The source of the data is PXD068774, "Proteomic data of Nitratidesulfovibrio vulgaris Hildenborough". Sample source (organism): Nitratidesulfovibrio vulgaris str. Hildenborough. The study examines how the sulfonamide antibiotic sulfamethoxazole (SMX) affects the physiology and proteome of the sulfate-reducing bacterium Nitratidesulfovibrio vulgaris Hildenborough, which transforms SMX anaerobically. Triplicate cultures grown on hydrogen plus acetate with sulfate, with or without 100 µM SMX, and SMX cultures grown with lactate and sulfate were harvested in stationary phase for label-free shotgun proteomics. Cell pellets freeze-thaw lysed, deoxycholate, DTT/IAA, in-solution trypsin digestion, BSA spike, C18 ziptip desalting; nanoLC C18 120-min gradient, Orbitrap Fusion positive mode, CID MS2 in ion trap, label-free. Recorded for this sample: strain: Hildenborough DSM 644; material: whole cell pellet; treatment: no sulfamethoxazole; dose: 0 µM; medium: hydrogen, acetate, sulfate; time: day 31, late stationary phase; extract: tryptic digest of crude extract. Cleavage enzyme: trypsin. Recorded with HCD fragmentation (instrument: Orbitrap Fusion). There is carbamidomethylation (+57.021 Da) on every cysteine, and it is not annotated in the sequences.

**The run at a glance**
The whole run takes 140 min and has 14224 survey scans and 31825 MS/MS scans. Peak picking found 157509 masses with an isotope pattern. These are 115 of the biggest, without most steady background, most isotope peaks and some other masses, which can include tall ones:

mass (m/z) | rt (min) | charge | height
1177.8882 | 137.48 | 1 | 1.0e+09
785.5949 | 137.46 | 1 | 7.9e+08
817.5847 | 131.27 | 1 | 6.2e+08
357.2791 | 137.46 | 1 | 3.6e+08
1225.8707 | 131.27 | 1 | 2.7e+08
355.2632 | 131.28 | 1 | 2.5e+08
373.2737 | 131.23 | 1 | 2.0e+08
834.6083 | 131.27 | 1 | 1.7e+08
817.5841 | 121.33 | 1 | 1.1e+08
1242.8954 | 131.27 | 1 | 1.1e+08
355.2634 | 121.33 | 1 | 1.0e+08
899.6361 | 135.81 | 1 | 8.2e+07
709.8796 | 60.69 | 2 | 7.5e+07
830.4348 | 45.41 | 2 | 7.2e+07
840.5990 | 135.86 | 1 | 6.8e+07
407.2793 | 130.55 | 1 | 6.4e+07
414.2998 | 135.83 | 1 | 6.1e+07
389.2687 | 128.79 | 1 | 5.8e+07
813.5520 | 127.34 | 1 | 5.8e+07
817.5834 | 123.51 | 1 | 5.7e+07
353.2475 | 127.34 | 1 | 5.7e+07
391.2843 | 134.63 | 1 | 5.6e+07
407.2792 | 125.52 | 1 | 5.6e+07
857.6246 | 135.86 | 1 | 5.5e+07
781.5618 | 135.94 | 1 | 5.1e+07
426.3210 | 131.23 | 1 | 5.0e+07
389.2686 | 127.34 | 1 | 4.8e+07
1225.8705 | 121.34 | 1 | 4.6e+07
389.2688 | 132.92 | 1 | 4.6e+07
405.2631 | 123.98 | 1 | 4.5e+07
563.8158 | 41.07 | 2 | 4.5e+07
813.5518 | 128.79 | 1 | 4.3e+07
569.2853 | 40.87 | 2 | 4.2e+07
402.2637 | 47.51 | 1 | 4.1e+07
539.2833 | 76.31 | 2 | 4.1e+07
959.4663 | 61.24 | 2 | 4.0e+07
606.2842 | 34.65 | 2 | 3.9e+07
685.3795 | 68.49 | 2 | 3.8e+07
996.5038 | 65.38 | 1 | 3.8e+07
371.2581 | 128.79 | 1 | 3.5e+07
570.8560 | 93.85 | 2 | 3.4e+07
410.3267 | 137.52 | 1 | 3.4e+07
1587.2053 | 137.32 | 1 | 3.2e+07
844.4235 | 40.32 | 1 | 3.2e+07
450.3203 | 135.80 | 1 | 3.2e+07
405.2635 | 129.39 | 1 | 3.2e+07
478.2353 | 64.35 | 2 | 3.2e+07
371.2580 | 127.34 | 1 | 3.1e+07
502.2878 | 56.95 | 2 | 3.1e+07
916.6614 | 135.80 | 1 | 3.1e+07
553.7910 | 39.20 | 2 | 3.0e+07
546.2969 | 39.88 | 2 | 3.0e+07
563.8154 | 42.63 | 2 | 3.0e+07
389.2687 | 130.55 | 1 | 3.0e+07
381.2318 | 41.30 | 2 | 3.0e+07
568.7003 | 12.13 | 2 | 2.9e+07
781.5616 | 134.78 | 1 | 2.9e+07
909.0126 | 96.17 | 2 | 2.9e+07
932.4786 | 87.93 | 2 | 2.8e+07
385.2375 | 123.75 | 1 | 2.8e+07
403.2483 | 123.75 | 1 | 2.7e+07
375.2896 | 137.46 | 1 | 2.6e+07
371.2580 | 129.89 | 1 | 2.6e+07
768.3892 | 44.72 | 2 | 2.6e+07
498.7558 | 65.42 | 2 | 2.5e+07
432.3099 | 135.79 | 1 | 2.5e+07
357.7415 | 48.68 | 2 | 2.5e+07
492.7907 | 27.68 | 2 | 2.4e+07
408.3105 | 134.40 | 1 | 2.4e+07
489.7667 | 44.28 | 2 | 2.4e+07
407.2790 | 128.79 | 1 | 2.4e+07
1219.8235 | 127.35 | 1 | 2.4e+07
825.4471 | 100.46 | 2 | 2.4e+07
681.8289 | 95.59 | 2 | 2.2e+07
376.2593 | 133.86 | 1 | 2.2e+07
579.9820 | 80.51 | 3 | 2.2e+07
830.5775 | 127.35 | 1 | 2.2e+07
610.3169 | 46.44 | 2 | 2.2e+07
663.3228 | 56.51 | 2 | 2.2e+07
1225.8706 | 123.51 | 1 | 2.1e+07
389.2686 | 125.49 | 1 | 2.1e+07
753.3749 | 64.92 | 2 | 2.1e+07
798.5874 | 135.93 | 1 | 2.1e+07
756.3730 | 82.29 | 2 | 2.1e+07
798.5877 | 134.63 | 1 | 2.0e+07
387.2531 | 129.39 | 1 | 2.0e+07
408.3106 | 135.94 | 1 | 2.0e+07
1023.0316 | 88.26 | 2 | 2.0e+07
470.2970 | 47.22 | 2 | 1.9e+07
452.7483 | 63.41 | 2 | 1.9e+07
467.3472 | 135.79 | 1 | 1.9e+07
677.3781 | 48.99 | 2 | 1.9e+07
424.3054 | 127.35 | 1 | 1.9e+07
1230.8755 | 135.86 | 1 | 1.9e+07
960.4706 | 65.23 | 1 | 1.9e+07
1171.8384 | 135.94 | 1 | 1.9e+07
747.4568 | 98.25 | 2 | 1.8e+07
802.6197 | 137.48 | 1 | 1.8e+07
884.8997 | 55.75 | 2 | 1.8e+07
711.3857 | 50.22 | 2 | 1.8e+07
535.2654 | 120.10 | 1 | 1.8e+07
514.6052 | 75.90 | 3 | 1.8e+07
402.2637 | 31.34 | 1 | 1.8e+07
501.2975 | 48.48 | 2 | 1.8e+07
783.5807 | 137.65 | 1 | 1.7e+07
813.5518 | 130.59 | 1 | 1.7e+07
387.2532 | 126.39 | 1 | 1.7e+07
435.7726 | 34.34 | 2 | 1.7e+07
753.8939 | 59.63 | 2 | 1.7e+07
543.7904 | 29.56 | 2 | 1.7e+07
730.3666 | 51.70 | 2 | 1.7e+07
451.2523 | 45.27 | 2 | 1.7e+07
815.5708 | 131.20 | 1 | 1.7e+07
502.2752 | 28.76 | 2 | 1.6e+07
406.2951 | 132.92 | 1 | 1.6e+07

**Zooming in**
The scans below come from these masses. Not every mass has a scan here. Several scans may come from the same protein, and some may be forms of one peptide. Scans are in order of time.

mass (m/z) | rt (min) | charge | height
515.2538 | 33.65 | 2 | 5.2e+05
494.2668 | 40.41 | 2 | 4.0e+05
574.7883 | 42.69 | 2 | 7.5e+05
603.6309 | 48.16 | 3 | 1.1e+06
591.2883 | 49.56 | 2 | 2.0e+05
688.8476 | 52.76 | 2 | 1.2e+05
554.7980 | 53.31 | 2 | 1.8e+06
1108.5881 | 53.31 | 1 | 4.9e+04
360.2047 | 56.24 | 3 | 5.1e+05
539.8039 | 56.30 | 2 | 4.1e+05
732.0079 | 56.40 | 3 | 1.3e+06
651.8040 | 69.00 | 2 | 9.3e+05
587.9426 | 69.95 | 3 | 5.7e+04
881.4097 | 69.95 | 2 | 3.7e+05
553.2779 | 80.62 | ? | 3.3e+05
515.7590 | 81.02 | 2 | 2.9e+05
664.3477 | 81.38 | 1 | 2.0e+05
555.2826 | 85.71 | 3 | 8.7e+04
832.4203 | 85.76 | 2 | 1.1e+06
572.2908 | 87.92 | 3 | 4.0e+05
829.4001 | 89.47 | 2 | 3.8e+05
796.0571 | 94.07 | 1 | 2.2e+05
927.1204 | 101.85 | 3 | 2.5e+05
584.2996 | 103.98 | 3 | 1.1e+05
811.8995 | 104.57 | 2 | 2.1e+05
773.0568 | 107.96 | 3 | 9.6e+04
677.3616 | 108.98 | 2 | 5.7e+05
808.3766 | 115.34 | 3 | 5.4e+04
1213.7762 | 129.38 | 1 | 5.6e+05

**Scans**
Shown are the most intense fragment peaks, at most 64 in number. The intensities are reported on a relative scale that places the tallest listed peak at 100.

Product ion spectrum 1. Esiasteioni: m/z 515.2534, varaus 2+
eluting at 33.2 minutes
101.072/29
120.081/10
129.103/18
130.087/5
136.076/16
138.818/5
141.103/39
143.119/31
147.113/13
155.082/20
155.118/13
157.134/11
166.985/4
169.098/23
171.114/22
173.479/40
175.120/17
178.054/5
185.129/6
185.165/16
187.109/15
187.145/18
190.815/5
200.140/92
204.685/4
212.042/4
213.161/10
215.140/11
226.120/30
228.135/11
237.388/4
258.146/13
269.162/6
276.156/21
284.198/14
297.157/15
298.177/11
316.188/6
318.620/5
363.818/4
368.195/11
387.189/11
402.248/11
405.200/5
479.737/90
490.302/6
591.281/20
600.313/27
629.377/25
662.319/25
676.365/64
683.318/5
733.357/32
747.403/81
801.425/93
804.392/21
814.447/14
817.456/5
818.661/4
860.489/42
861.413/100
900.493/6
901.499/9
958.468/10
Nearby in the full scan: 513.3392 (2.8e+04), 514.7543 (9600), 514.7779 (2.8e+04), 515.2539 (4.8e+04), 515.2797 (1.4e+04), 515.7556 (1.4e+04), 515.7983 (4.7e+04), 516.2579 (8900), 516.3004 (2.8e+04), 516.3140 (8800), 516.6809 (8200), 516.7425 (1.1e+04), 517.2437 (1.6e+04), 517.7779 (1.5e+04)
Top candidate: APGAAAWEEK, 0.99
Ions assigned: y8 (861.41); y9^2+ (479.74); a2 (141.10); y6 (733.36); b3 (226.12); y5 (662.32); b2 (169.10); y7 (804.39); y2 (276.16); y4 (591.28); y1-18 (129.10); b4 (297.16); y1 (147.11); y2-18 (258.15); y3-18 (387.19); b5 (368.20); y9 (958.47); a4 (269.16); y1-17 (130.09); y3 (405.20)

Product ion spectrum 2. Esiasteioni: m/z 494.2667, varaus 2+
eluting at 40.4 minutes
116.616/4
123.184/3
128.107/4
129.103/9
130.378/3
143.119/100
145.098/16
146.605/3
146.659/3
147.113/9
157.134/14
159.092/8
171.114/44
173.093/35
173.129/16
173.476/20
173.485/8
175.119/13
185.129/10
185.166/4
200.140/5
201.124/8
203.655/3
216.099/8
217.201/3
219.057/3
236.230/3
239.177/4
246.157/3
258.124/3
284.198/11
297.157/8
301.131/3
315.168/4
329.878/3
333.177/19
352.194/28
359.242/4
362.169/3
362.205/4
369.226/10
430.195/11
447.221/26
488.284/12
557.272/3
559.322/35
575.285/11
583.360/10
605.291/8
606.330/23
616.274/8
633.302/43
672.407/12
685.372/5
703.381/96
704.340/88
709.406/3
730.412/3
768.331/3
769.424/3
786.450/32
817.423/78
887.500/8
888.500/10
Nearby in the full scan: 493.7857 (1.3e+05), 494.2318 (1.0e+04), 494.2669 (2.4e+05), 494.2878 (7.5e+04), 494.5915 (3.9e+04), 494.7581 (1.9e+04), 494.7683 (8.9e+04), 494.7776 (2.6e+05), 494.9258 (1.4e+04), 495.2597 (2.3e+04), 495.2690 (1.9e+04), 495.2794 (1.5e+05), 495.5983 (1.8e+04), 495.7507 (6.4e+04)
Top candidate: AVIAWNGEK, 0.99
Ions assigned: a2 (143.12); y6 (704.34); y7 (817.42); b2 (171.11); y5 (633.30); y4 (447.22); y3 (333.18); internal IA-28 (157.13); b3 (284.20); y4-17 (430.20); internal IA (185.13); y1-18 (129.10); y1 (147.11); y5-17 (616.27); immonium W (159.09); y3-18 (315.17); internal AW (258.12); internal WN (301.13)
Probably mixed in: VTNLAELAR (2+, m/z 493.79): y1 (175.12); b2 (201.12); y2 (246.16); y3 (359.24); y4 (488.28); y5 (559.32); y6 (672.41); y7 (786.45); y8 (887.50)

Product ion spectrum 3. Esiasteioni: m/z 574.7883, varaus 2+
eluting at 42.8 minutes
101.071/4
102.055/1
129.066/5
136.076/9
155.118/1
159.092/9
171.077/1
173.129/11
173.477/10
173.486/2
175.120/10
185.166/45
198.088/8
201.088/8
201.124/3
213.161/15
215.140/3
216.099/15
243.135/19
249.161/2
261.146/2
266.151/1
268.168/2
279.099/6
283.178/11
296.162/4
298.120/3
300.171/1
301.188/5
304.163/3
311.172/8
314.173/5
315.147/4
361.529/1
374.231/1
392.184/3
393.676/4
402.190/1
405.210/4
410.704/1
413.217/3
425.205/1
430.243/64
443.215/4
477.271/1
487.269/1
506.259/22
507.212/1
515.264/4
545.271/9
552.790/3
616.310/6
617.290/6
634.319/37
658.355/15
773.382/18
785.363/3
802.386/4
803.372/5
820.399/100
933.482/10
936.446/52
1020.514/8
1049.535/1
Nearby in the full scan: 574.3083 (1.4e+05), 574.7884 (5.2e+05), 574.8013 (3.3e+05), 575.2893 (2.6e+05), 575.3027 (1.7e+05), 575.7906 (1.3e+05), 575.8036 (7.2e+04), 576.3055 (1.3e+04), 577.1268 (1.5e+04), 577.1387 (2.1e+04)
Top candidate: GASIWQTTER, 0.99
Ions assigned: y6 (820.40); y5 (634.32); y4 (506.26); b3 (216.10); internal SI-28 (173.13); y7 (933.48); y1 (175.12); immonium W (159.09); b4-18 (311.17); y8 (1020.51); b3-18 (198.09); y5-17 (617.29); y5-18 (616.31); b2 (129.07); y6-17 (803.37); y3 (405.21); internal WQ (315.15); a2 (101.07); y6-18 (802.39); b5 (515.26); y2 (304.16); internal SI (201.12); a5 (487.27); y6-17^2+ (402.19); internal IW (300.17); immonium E (102.06); y6^2+ (410.70)

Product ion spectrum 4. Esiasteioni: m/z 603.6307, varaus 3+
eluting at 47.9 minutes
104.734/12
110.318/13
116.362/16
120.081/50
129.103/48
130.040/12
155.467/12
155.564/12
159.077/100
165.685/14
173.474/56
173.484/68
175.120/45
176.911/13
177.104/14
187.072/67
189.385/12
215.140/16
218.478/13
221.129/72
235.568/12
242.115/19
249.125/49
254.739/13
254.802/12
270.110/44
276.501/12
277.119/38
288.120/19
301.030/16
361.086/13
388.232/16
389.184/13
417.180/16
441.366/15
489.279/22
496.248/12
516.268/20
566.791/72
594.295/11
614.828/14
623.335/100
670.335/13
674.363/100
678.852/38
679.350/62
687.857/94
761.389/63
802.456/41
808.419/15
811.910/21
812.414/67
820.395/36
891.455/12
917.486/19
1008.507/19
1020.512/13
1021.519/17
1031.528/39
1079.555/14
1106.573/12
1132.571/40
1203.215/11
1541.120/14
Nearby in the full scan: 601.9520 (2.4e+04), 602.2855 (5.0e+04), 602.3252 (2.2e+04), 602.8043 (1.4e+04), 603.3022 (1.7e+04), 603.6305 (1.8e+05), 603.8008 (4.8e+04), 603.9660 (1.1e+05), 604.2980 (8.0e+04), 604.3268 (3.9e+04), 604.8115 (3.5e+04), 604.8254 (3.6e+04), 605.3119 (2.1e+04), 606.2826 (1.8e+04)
Top candidate: DATFELTNDKGQTVNR, 0.99
Ions assigned: y11^2+ (623.34); a2 (159.08); y6 (674.36); y12^2+ (687.86); internal TF-28 (221.13); y10^2+ (566.79); b2 (187.07); y13^2+ (761.39); y12-18^2+ isotope (679.35); immonium F (120.08); internal TF (249.13); y1 (175.12); b3-18 (270.11); y7 (802.46); y10 (1132.57); y9 (1031.53); y12-18^2+ (678.85); internal FE (277.12); y4 (489.28); y14^2+ (811.91); y9^2+ (516.27); b3 (288.12); y8 (917.49); internal LT (215.14); b4-18 (417.18); y3 (388.23)

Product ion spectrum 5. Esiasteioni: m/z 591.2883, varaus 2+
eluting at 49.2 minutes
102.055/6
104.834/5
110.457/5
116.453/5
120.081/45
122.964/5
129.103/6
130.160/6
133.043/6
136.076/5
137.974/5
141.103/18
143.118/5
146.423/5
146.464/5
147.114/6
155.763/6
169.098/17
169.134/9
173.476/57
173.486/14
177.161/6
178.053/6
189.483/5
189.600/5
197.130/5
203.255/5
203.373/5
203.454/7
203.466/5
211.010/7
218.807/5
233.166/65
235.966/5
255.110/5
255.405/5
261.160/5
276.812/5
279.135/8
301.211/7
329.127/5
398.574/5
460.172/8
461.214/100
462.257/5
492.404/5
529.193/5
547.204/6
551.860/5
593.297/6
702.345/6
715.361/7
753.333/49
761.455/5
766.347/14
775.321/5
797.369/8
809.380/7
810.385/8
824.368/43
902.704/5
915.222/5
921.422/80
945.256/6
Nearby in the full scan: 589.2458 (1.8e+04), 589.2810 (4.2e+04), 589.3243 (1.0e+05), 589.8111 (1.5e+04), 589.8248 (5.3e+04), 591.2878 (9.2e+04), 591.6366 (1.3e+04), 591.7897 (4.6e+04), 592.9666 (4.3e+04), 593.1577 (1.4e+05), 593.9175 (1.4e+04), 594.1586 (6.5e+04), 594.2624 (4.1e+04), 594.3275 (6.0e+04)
Top candidate: FLPACMSVEK, 0.99
Ions assigned: y8^2+ (461.21); y8 (921.42); a2 (233.17); y6 (753.33); immonium F (120.08); y7 (824.37); internal PA-28 (141.10); internal PA (169.10); internal PACM (460.17); y1 (147.11); y5 (593.30); immonium C(cam) (133.04); internal PACMS (547.20); y1-18 (129.10); immonium E (102.06); b2 (261.16); y4 (462.26); internal PAC (329.13)

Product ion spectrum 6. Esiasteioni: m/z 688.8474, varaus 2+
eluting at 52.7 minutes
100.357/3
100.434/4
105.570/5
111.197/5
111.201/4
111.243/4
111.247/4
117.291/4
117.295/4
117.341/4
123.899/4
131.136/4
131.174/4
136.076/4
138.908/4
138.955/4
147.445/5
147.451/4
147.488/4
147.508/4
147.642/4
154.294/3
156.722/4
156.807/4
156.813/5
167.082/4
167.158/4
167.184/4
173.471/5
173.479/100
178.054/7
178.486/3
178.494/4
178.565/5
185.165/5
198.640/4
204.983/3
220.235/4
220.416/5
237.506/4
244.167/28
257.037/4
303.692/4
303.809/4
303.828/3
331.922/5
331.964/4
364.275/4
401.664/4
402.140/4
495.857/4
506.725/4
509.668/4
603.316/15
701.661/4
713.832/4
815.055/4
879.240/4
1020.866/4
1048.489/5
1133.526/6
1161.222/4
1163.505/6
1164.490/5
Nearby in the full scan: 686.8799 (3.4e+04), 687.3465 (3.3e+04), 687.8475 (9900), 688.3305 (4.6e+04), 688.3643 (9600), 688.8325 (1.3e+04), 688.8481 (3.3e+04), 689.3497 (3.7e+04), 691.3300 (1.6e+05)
Top candidate: AAVDMTGKPFDPK, 0.60
Ions assigned: y2 (244.17); y5 (603.32); b11 (1133.53)

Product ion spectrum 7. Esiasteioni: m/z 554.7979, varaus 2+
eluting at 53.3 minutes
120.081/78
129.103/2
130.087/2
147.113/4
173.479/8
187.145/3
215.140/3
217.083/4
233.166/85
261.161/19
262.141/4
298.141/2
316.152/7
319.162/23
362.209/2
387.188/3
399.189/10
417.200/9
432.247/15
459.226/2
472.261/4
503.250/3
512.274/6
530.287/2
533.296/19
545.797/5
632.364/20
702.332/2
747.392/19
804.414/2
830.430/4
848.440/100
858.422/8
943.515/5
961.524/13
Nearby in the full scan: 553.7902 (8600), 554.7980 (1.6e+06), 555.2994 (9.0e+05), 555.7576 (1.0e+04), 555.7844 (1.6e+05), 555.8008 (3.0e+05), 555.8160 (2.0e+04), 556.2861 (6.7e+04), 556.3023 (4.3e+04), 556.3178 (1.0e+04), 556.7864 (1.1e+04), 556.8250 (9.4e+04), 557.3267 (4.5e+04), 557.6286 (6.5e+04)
Top candidate: FLTDVTIGDK, 0.99
Ions assigned: y8 (848.44); a2 (233.17); immonium F (120.08); y3 (319.16); y6 (632.36); y5 (533.30); b2 (261.16); y7 (747.39); y4 (432.25); y9 (961.52); internal TDVT (417.20); internal TDV (316.15); precursor-18^2+ (545.80); y9-18 (943.52); y1 (147.11); y2 (262.14); y9-18^2+ (472.26); y8-18 (830.43); internal TD (217.08); internal TIGD (387.19); internal LT (215.14); internal LT-28 (187.15); y1-18 (129.10); internal TDV-18 (298.14); b3 (362.21); y1-17 (130.09); b4-18 (459.23)

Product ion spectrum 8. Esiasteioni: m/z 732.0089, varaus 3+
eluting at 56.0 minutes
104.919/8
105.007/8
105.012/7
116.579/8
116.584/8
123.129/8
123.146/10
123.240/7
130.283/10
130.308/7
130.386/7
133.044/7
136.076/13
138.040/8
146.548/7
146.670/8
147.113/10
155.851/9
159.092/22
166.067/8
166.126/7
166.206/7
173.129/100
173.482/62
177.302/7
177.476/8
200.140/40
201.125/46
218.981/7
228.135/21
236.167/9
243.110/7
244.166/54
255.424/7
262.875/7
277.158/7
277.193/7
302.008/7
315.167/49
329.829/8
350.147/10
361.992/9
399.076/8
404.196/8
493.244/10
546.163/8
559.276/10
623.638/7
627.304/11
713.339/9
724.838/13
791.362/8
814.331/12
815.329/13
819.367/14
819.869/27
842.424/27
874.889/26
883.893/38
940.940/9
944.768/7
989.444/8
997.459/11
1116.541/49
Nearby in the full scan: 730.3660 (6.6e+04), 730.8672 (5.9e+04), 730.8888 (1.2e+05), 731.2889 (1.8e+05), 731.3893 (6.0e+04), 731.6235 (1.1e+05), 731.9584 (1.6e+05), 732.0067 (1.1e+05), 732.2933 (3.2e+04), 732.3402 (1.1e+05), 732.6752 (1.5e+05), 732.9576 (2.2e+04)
Top candidate: SINIEGDPDHPTNEGTLCPK, 0.90
Ions assigned: a2 (173.13); y2 (244.17); b3 (315.17); y10 (1116.54); b2 (201.13); internal IN-28 (200.14); y16^2+ (883.89); y15^2+ isotope (819.87); y16-18^2+ (874.89); internal IN (228.14); y15^2+ (819.37); y11^2+ (627.30); y18^2+ (997.46); y1 (147.11); internal PDH (350.15); y3 (404.20); immonium C(cam) (133.04)

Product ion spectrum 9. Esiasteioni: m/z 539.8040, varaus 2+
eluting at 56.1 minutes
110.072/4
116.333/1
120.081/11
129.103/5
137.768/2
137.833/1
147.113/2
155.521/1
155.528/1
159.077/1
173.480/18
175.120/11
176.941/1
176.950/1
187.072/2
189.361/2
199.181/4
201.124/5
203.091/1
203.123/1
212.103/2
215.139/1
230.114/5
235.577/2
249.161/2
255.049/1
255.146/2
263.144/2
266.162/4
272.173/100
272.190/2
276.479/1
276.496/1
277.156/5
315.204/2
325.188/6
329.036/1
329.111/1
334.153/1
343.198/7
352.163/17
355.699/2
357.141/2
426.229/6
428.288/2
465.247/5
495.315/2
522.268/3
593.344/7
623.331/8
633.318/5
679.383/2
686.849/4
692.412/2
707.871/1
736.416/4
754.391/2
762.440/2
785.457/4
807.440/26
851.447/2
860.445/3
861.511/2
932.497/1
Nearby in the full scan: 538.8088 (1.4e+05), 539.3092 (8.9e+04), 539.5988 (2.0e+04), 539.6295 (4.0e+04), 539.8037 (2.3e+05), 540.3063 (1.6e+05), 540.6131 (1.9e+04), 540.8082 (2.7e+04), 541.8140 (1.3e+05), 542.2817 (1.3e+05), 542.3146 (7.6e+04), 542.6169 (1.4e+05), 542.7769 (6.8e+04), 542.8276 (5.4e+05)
Top candidate: GATLIHVDPR, 0.99
Ions assigned: y2 (272.17); b8 (807.44); internal HVD (352.16); y1 (175.12); y5 (623.33); b4 (343.20); b6 (593.34); b4-18 (325.19); internal IHVD (465.25); b3 (230.11); immonium H (110.07); y6 (736.42); y2-17 (255.15); b7 (692.41); b3-18 (212.10); a4 (315.20); internal TL (215.14)

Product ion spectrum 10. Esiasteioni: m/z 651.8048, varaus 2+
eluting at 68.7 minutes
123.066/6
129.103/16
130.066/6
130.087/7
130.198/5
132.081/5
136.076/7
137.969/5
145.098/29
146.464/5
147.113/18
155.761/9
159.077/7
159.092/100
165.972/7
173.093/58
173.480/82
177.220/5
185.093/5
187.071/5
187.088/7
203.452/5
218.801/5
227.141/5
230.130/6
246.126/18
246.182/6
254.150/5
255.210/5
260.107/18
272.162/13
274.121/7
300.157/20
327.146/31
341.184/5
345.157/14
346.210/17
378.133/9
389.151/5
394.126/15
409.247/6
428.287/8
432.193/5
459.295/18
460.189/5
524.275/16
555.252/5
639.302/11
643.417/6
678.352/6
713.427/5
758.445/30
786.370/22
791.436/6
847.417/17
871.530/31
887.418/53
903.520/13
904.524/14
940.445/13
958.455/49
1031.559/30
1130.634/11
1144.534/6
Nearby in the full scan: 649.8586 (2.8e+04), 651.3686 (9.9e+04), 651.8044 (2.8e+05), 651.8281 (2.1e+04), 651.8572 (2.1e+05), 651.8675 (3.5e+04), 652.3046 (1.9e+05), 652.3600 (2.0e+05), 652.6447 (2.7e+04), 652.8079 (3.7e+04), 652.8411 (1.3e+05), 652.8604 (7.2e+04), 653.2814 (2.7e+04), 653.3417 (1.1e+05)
Top candidate: ASWATFDDYVK, 0.99
Ions assigned: immonium W (159.09); y7 (887.42); y8 (958.46); b3-18 (327.15); y6 (786.37); y1 (147.11); y1-18 (129.10); y4 (524.28); internal DDY (394.13); b3 (345.16); y8-18 (940.45); y5 (639.30); internal FDD (378.13); y1-17 (130.09); b2 (159.08); immonium Y (136.08); y2 (246.18); y3 (409.25); y9 (1144.53)
Probably mixed in: TAVCIDAILAQK (2+, m/z 651.86): b2 (173.09); b3 (272.16); y3 (346.21); b4 (432.19); y4 (459.30); y6 (643.42); y7 (758.45); y8 (871.53); y9 (1031.56); y10 (1130.63)

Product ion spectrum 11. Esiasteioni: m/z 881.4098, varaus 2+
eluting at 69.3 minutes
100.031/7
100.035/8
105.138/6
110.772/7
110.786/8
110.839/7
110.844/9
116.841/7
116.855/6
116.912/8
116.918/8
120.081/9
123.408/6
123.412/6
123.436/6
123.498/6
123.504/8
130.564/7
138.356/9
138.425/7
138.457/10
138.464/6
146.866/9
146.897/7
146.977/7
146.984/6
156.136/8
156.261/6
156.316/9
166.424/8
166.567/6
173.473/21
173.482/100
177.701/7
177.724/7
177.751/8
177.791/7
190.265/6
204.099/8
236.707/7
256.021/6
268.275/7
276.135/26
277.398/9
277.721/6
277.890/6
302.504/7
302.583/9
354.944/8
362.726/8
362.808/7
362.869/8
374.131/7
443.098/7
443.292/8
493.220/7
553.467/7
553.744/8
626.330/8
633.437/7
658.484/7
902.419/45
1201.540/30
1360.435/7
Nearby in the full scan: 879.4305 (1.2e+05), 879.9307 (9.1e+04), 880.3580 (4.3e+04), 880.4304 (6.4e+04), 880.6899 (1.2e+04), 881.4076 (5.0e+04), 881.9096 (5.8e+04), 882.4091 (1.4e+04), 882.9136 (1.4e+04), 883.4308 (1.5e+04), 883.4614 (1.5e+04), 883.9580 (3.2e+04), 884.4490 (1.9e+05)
Top candidate: GAFVWGQNPCAGGANAGK, 0.60
Ions assigned: y10 (902.42); y13 (1201.54); b3 (276.14); immonium F (120.08)

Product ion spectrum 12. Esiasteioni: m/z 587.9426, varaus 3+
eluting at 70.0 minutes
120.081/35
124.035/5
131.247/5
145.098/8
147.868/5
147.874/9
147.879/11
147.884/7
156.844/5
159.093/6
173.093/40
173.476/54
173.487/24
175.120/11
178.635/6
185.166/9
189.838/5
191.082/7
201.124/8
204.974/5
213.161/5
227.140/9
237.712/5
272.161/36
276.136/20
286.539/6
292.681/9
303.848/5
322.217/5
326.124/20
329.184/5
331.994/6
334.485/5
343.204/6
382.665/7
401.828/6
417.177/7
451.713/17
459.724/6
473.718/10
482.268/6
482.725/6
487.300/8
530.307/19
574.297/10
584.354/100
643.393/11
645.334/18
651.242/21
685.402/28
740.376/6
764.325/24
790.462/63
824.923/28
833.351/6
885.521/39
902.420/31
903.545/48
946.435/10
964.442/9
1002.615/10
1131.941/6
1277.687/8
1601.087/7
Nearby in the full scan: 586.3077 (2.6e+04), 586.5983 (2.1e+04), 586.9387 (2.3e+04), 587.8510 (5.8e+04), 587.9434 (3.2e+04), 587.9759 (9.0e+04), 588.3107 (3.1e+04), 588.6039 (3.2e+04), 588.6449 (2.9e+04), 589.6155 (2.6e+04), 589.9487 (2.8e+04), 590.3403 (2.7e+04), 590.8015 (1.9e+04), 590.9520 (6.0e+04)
Top candidate: GAFVWGQNPCAGGANAGK, 0.60
Ions assigned: immonium F (120.08); y10 (902.42); b3 (276.14); y8 (645.33); y10^2+ (451.71); y7 (574.30); immonium W (159.09)
Probably mixed in: IPDADHDISITPAQLR (3+, m/z 587.98): y1 (175.12); y4 (487.30); y5 (584.35); y6 (685.40); b7 (764.33); y8 (885.52); b9 (964.44)

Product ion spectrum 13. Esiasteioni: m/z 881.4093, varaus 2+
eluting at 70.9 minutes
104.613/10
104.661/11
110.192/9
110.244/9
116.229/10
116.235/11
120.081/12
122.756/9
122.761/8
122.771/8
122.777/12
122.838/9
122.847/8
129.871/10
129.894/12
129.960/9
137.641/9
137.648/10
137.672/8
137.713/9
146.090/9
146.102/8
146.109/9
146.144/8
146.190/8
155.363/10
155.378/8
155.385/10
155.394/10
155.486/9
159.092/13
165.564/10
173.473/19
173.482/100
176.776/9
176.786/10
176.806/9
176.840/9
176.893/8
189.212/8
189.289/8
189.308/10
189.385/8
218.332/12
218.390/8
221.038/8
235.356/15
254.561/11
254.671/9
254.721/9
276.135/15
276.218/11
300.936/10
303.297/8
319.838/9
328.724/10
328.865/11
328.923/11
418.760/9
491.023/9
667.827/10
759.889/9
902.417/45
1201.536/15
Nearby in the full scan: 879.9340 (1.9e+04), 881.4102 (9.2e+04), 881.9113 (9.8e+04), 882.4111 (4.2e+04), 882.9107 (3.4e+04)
Top candidate: GAFVWGQNPCAGGANAGK, 0.60
Ions assigned: y10 (902.42); y13 (1201.54); b3 (276.14); immonium W (159.09); immonium F (120.08)

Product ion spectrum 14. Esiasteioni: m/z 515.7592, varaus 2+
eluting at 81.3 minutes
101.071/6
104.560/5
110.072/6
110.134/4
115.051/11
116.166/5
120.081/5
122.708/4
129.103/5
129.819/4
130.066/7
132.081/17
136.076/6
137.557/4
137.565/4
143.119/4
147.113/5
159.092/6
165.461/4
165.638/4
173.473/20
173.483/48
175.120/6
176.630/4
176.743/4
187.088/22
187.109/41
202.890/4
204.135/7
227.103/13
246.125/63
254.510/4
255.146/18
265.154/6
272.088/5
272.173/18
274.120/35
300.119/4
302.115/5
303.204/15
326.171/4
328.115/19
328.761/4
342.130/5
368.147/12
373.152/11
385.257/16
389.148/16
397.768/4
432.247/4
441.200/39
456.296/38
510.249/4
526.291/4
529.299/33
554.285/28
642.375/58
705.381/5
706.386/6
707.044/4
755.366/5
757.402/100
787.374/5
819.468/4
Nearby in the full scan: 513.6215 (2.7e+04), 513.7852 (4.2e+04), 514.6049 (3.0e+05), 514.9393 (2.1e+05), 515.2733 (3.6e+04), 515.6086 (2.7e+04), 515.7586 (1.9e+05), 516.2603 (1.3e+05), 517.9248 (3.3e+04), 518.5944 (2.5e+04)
Top candidate: SWDWALPR, 0.99
Ions assigned: y6 (757.40); a2 (246.13); y5 (642.38); y4 (456.30); b2 (274.12); y2 (272.17); y2-17 (255.15); b3 (389.15); y3 (385.26); internal DWA (373.15); y1 (175.12); immonium W (159.09); internal WD (302.12)

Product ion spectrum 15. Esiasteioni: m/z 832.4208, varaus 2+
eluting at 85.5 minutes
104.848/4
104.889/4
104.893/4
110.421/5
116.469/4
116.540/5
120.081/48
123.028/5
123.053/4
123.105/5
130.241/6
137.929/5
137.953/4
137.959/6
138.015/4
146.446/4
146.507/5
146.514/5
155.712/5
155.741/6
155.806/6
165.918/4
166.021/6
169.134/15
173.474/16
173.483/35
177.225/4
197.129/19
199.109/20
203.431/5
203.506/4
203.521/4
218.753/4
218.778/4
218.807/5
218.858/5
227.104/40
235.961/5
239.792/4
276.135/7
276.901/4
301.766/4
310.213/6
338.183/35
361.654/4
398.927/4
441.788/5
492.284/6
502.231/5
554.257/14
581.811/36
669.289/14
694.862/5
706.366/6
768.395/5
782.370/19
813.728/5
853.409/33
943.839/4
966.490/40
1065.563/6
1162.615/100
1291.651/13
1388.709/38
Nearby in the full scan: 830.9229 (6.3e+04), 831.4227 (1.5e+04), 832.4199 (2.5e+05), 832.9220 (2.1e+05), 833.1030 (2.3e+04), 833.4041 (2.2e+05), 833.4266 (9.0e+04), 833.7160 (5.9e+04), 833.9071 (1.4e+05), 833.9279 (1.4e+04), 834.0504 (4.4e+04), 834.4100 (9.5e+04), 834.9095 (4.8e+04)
Top candidate: GAFPEPVLALDTDYR, 0.99
Ions assigned: y10 (1162.62); immonium F (120.08); internal PE (227.10); y8 (966.49); y12 (1388.71); y10^2+ (581.81); y2 (338.18); y7 (853.41); internal PE-28 (199.11); internal PV (197.13); y6 (782.37); internal PV-28 (169.13); y4 (554.26); y5 (669.29); y11 (1291.65); b3 (276.14); internal PVL (310.21); y9 (1065.56); y12^2+ (694.86); y13^2+ (768.40); b5 (502.23)

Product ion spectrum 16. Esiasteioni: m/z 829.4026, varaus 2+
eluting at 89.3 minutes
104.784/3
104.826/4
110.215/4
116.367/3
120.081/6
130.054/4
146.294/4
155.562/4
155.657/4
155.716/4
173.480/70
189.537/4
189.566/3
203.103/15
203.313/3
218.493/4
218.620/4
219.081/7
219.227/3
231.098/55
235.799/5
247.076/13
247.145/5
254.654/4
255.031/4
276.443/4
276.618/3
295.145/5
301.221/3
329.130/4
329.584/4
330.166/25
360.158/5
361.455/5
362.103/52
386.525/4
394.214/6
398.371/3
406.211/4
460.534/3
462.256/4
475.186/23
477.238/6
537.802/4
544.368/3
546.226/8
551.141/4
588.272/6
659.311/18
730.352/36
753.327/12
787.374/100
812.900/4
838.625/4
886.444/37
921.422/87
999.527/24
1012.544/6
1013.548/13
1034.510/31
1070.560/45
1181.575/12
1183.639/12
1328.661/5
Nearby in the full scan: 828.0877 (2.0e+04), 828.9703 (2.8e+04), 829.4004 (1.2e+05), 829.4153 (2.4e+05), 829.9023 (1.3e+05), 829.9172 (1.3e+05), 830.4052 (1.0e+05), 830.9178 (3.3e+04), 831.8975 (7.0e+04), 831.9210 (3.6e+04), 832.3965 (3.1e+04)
Against scan 5, this peptide measures about 476.23 Da heavier. Recurring here: scan 5's y4, y6 and y8.
Top candidate: TEVFFLPACMSVEK, 0.99
Ions assigned: y8 (921.42); b2 (231.10); y9 (1034.51); b3 (330.17); a2 (203.10); y6 (753.33); y10 (1181.58); internal VFF (394.21); b4 (477.24); immonium F (120.08); y11 (1328.66); y4 (462.26); internal PAC (329.13)

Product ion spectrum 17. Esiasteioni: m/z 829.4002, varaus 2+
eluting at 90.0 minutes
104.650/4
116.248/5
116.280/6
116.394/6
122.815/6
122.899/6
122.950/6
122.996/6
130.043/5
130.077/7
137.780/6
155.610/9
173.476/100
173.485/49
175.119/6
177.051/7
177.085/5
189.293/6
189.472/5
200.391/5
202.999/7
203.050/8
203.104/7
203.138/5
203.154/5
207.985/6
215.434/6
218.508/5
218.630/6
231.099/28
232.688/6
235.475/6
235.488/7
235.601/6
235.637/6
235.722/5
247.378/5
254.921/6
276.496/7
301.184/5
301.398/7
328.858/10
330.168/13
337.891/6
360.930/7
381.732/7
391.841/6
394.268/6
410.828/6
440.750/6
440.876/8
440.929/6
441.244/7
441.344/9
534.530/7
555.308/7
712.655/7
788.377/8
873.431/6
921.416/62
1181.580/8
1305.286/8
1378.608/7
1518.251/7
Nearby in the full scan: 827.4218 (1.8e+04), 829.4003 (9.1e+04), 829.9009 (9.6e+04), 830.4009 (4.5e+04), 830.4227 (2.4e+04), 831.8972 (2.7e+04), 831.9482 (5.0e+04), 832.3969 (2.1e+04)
Same precursor as scan 16. Recurring here: that scan's b2, b3, y8 and y10.
Top candidate: TEVFFLPACMSVEK, 0.90
Ions assigned: y8 (921.42); b2 (231.10); b3 (330.17); y10 (1181.58); a2 (203.10)

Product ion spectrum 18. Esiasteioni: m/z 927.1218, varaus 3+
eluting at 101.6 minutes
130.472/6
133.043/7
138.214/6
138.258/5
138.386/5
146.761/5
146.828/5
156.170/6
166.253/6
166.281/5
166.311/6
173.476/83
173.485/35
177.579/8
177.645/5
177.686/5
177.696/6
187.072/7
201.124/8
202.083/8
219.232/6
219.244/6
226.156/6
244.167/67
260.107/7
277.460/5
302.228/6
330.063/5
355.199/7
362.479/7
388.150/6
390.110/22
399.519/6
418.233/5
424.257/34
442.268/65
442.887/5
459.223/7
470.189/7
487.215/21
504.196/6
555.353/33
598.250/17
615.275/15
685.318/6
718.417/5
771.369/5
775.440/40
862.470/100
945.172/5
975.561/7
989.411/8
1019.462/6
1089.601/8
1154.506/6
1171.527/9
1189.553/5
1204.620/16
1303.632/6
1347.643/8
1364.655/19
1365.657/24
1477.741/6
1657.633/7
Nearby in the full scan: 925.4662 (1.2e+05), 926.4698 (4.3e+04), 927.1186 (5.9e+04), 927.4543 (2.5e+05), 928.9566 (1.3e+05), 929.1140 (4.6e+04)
Top candidate: GESNVQGTTDISLLCDNLSGYLPTPK, 0.99
Ions assigned: y8 (862.47); y2 (244.17); y4 (442.27); y7 (775.44); y4-18 (424.26); y5 (555.35); y12 isotope (1365.66); internal CDN (390.11); b5 (487.22); y12 (1364.66); b6-17 (598.25); y11 (1204.62); b6 (615.28); b12-18 (1171.53); y10 (1089.60); internal IS (201.12); y12-17 (1347.64); b10 (989.41); internal SN (202.08); y9 (975.56); b5-17 (470.19); immonium C(cam) (133.04); a5 (459.22); b2 (187.07); y13 (1477.74); y2-18 (226.16); b4 (388.15); y6 (718.42); b12 (1189.55)

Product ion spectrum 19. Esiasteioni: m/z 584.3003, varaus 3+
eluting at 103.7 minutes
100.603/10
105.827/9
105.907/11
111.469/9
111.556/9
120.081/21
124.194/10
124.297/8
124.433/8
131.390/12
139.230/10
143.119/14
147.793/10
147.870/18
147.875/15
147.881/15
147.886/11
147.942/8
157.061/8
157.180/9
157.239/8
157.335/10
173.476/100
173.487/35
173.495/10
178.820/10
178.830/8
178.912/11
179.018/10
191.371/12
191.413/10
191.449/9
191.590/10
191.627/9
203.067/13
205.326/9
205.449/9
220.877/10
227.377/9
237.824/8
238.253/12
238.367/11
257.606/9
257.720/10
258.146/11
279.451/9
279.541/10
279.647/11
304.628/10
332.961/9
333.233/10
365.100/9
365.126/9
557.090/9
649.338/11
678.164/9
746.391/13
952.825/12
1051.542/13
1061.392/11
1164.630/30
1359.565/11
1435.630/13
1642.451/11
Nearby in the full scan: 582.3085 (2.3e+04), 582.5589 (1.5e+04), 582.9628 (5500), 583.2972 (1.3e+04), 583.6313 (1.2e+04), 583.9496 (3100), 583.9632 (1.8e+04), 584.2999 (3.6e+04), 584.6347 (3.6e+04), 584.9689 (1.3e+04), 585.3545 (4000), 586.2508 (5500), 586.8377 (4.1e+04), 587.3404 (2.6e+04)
Top candidate: SDGDIVLDLYDEIRK, 0.60
Ions assigned: y9 (1164.63); b2 (203.07); y8 (1051.54)

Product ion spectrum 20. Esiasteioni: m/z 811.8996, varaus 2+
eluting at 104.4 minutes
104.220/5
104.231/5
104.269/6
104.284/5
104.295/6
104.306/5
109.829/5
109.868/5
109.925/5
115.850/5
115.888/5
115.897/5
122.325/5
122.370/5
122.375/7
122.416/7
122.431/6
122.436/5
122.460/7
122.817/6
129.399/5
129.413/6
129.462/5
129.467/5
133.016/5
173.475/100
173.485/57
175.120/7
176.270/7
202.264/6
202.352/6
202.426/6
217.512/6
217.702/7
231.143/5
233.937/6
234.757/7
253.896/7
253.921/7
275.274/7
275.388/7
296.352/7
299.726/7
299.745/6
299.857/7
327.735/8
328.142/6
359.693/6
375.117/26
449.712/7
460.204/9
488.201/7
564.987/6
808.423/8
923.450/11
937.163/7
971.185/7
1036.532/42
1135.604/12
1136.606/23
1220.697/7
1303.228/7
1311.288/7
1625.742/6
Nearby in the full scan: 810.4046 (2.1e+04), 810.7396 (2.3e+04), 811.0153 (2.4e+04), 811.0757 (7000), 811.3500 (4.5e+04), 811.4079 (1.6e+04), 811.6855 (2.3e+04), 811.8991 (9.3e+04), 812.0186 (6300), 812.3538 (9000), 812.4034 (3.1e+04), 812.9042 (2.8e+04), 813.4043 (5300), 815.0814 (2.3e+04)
Top candidate: SDGDIVLDLYDEIR, 0.90
Ions assigned: y8 (1036.53); b4 (375.12); y9 (1135.60); y7 (923.45); a5 (460.20); y6 (808.42); y1 (175.12); b5 (488.20)

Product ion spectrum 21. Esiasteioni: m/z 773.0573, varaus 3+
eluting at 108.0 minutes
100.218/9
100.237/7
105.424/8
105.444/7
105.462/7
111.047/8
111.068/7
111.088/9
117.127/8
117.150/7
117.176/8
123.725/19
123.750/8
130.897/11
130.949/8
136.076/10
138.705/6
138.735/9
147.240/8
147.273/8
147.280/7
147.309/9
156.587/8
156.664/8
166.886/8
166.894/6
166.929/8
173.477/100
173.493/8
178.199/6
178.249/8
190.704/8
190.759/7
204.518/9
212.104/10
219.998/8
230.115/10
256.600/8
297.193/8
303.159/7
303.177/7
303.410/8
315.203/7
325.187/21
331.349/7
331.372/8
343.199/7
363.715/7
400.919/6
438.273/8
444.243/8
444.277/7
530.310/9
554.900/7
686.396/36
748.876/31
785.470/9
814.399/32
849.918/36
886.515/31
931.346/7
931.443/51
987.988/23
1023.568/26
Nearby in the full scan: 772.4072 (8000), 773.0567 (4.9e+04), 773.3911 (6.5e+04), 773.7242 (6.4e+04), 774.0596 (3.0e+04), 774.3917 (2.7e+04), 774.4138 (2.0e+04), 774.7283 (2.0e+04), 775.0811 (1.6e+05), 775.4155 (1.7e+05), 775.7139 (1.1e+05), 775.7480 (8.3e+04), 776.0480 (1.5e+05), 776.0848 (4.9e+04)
Top candidate: AGTILYAMGQCQHTVGVQNIR, 0.99
Ions assigned: y16^2+ (931.44); y6 (686.40); y15^2+ (849.92); y14^2+ (814.40); y8 (886.52); y13^2+ (748.88); y9 (1023.57); y17^2+ (987.99); b4-18 (325.19); immonium Y (136.08); b3-18 (212.10); b3 (230.12); y7 (785.47); y4 (530.31); b5-18 (438.27); b4 (343.20); a4 (315.20)

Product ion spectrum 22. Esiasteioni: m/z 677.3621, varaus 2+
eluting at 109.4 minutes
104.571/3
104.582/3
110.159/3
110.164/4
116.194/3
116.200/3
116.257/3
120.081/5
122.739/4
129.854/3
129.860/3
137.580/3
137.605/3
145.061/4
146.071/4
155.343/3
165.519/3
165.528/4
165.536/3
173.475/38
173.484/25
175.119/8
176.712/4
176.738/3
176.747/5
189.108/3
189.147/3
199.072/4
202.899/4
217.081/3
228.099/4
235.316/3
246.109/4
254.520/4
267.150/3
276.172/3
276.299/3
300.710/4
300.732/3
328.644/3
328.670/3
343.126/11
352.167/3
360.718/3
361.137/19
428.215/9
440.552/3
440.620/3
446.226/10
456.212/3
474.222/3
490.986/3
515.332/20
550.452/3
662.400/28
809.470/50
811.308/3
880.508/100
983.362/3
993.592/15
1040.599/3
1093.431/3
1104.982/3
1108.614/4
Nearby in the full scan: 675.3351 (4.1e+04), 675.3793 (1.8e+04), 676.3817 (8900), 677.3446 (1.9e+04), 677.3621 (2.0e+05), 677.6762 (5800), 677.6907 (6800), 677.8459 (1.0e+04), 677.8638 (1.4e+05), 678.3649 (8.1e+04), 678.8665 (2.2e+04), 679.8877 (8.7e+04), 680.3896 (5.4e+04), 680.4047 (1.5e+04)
Top candidate: SGTDIAFFGGLIR, 0.99
Ions assigned: y8 (880.51); y7 (809.47); y6 (662.40); y5 (515.33); b4 (361.14); y9 (993.59); b4-18 (343.13); a5 (446.23); y1 (175.12); immonium F (120.08); y10 (1108.61); b3 (246.11); b2 (145.06); b3-18 (228.10); internal TD-18 (199.07); b5 (474.22); internal TD (217.08); internal FFG (352.17); b5-18 (456.21)

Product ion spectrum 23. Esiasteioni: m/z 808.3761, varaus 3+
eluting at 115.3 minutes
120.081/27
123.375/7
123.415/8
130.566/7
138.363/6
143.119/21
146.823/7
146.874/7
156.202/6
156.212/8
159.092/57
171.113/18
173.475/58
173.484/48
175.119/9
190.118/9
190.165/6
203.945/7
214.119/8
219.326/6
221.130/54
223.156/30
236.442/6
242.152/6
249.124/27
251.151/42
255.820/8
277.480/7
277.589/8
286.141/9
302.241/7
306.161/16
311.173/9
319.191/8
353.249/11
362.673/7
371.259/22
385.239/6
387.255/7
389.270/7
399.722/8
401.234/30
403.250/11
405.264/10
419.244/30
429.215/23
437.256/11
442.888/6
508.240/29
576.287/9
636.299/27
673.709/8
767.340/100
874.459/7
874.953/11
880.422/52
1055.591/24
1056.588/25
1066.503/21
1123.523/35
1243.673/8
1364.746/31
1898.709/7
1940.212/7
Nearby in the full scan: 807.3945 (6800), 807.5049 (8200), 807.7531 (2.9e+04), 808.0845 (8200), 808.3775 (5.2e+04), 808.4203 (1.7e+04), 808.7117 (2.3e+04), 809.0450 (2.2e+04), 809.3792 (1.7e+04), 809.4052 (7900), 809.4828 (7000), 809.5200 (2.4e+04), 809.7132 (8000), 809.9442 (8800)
Top candidate: GIASVGSAAVDNEEGWLMQAMMR, 0.90
Ions assigned: y6 (767.34); immonium W (159.09); y7 (880.42); y9 (1123.52); y4 (508.24); y5 (636.30); a2 (143.12); y8 (1066.50); b2 (171.11); y2 (306.16); y1 (175.12); internal AVD (286.14); b4-18 (311.17); b3 (242.15)

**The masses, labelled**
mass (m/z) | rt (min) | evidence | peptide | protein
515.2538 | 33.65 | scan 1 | APGAAAWEEK | fdnG-2
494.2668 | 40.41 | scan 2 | AVIAWNGEK | fdnG-2
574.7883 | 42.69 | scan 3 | GASIWQTTER | fdnG-2
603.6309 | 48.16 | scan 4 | DATFELTNDKGQTVNR | fdnG-2
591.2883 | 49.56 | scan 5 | FLPACMSVEK | fdnG-2
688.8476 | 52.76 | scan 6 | AAVDMTGKPFDPK (uncertain) | fdnG-2, if the peptide is right
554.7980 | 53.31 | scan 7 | FLTDVTIGDK | fdnG-2
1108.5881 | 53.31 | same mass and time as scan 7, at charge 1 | FLTDVTIGDK | fdnG-2
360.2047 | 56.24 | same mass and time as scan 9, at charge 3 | GATLIHVDPR | fdnG-2
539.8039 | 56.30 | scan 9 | GATLIHVDPR | fdnG-2
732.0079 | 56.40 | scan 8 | SINIEGDPDHPTNEGTLCPK | fdnG-2
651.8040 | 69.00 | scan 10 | ASWATFDDYVK | fdnG-2
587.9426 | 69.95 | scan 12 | GAFVWGQNPCAGGANAGK (uncertain) | fdnG-2, if the peptide is right
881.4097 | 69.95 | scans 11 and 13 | GAFVWGQNPCAGGANAGK (uncertain) | fdnG-2, if the peptide is right
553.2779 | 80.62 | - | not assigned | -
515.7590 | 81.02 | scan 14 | SWDWALPR | fdnG-2
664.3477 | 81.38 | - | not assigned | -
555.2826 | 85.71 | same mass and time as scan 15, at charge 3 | GAFPEPVLALDTDYR | fdnG-2
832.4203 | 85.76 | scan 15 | GAFPEPVLALDTDYR | fdnG-2
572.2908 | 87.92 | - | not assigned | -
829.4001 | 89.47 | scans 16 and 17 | TEVFFLPACMSVEK | fdnG-2
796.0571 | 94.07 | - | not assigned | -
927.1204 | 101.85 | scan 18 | GESNVQGTTDISLLCDNLSGYLPTPK | fdnG-2
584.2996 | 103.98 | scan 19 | SDGDIVLDLYDEIRK (uncertain) | fdnG-2, if the peptide is right
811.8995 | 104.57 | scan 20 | SDGDIVLDLYDEIR | fdnG-2
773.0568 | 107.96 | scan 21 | AGTILYAMGQCQHTVGVQNIR | fdnG-2
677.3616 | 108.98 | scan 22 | SGTDIAFFGGLIR | fdnG-2
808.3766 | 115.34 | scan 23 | GIASVGSAAVDNEEGWLMQAMMR | fdnG-2
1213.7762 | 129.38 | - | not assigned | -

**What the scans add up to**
- Scans 1, 2, 3, 4, 5, 7, 8, 9, 10, 14, 15, 16, 17, 18, 20, 21, 22 and 23: 17 peptides of Formate dehydrogenase, alpha subunit, selenocysteine-containing (fdnG-2, Q728X0). These scans cover residues 70-99, 110-127, 137-152, 155-177, 246-255, 271-283, 397-417, 441-477, 600-613, 639-652, 660-674, 692-701 and 788-796 of its 1003 residues. Scans 6, 11, 12, 13 and 19 may belong here too.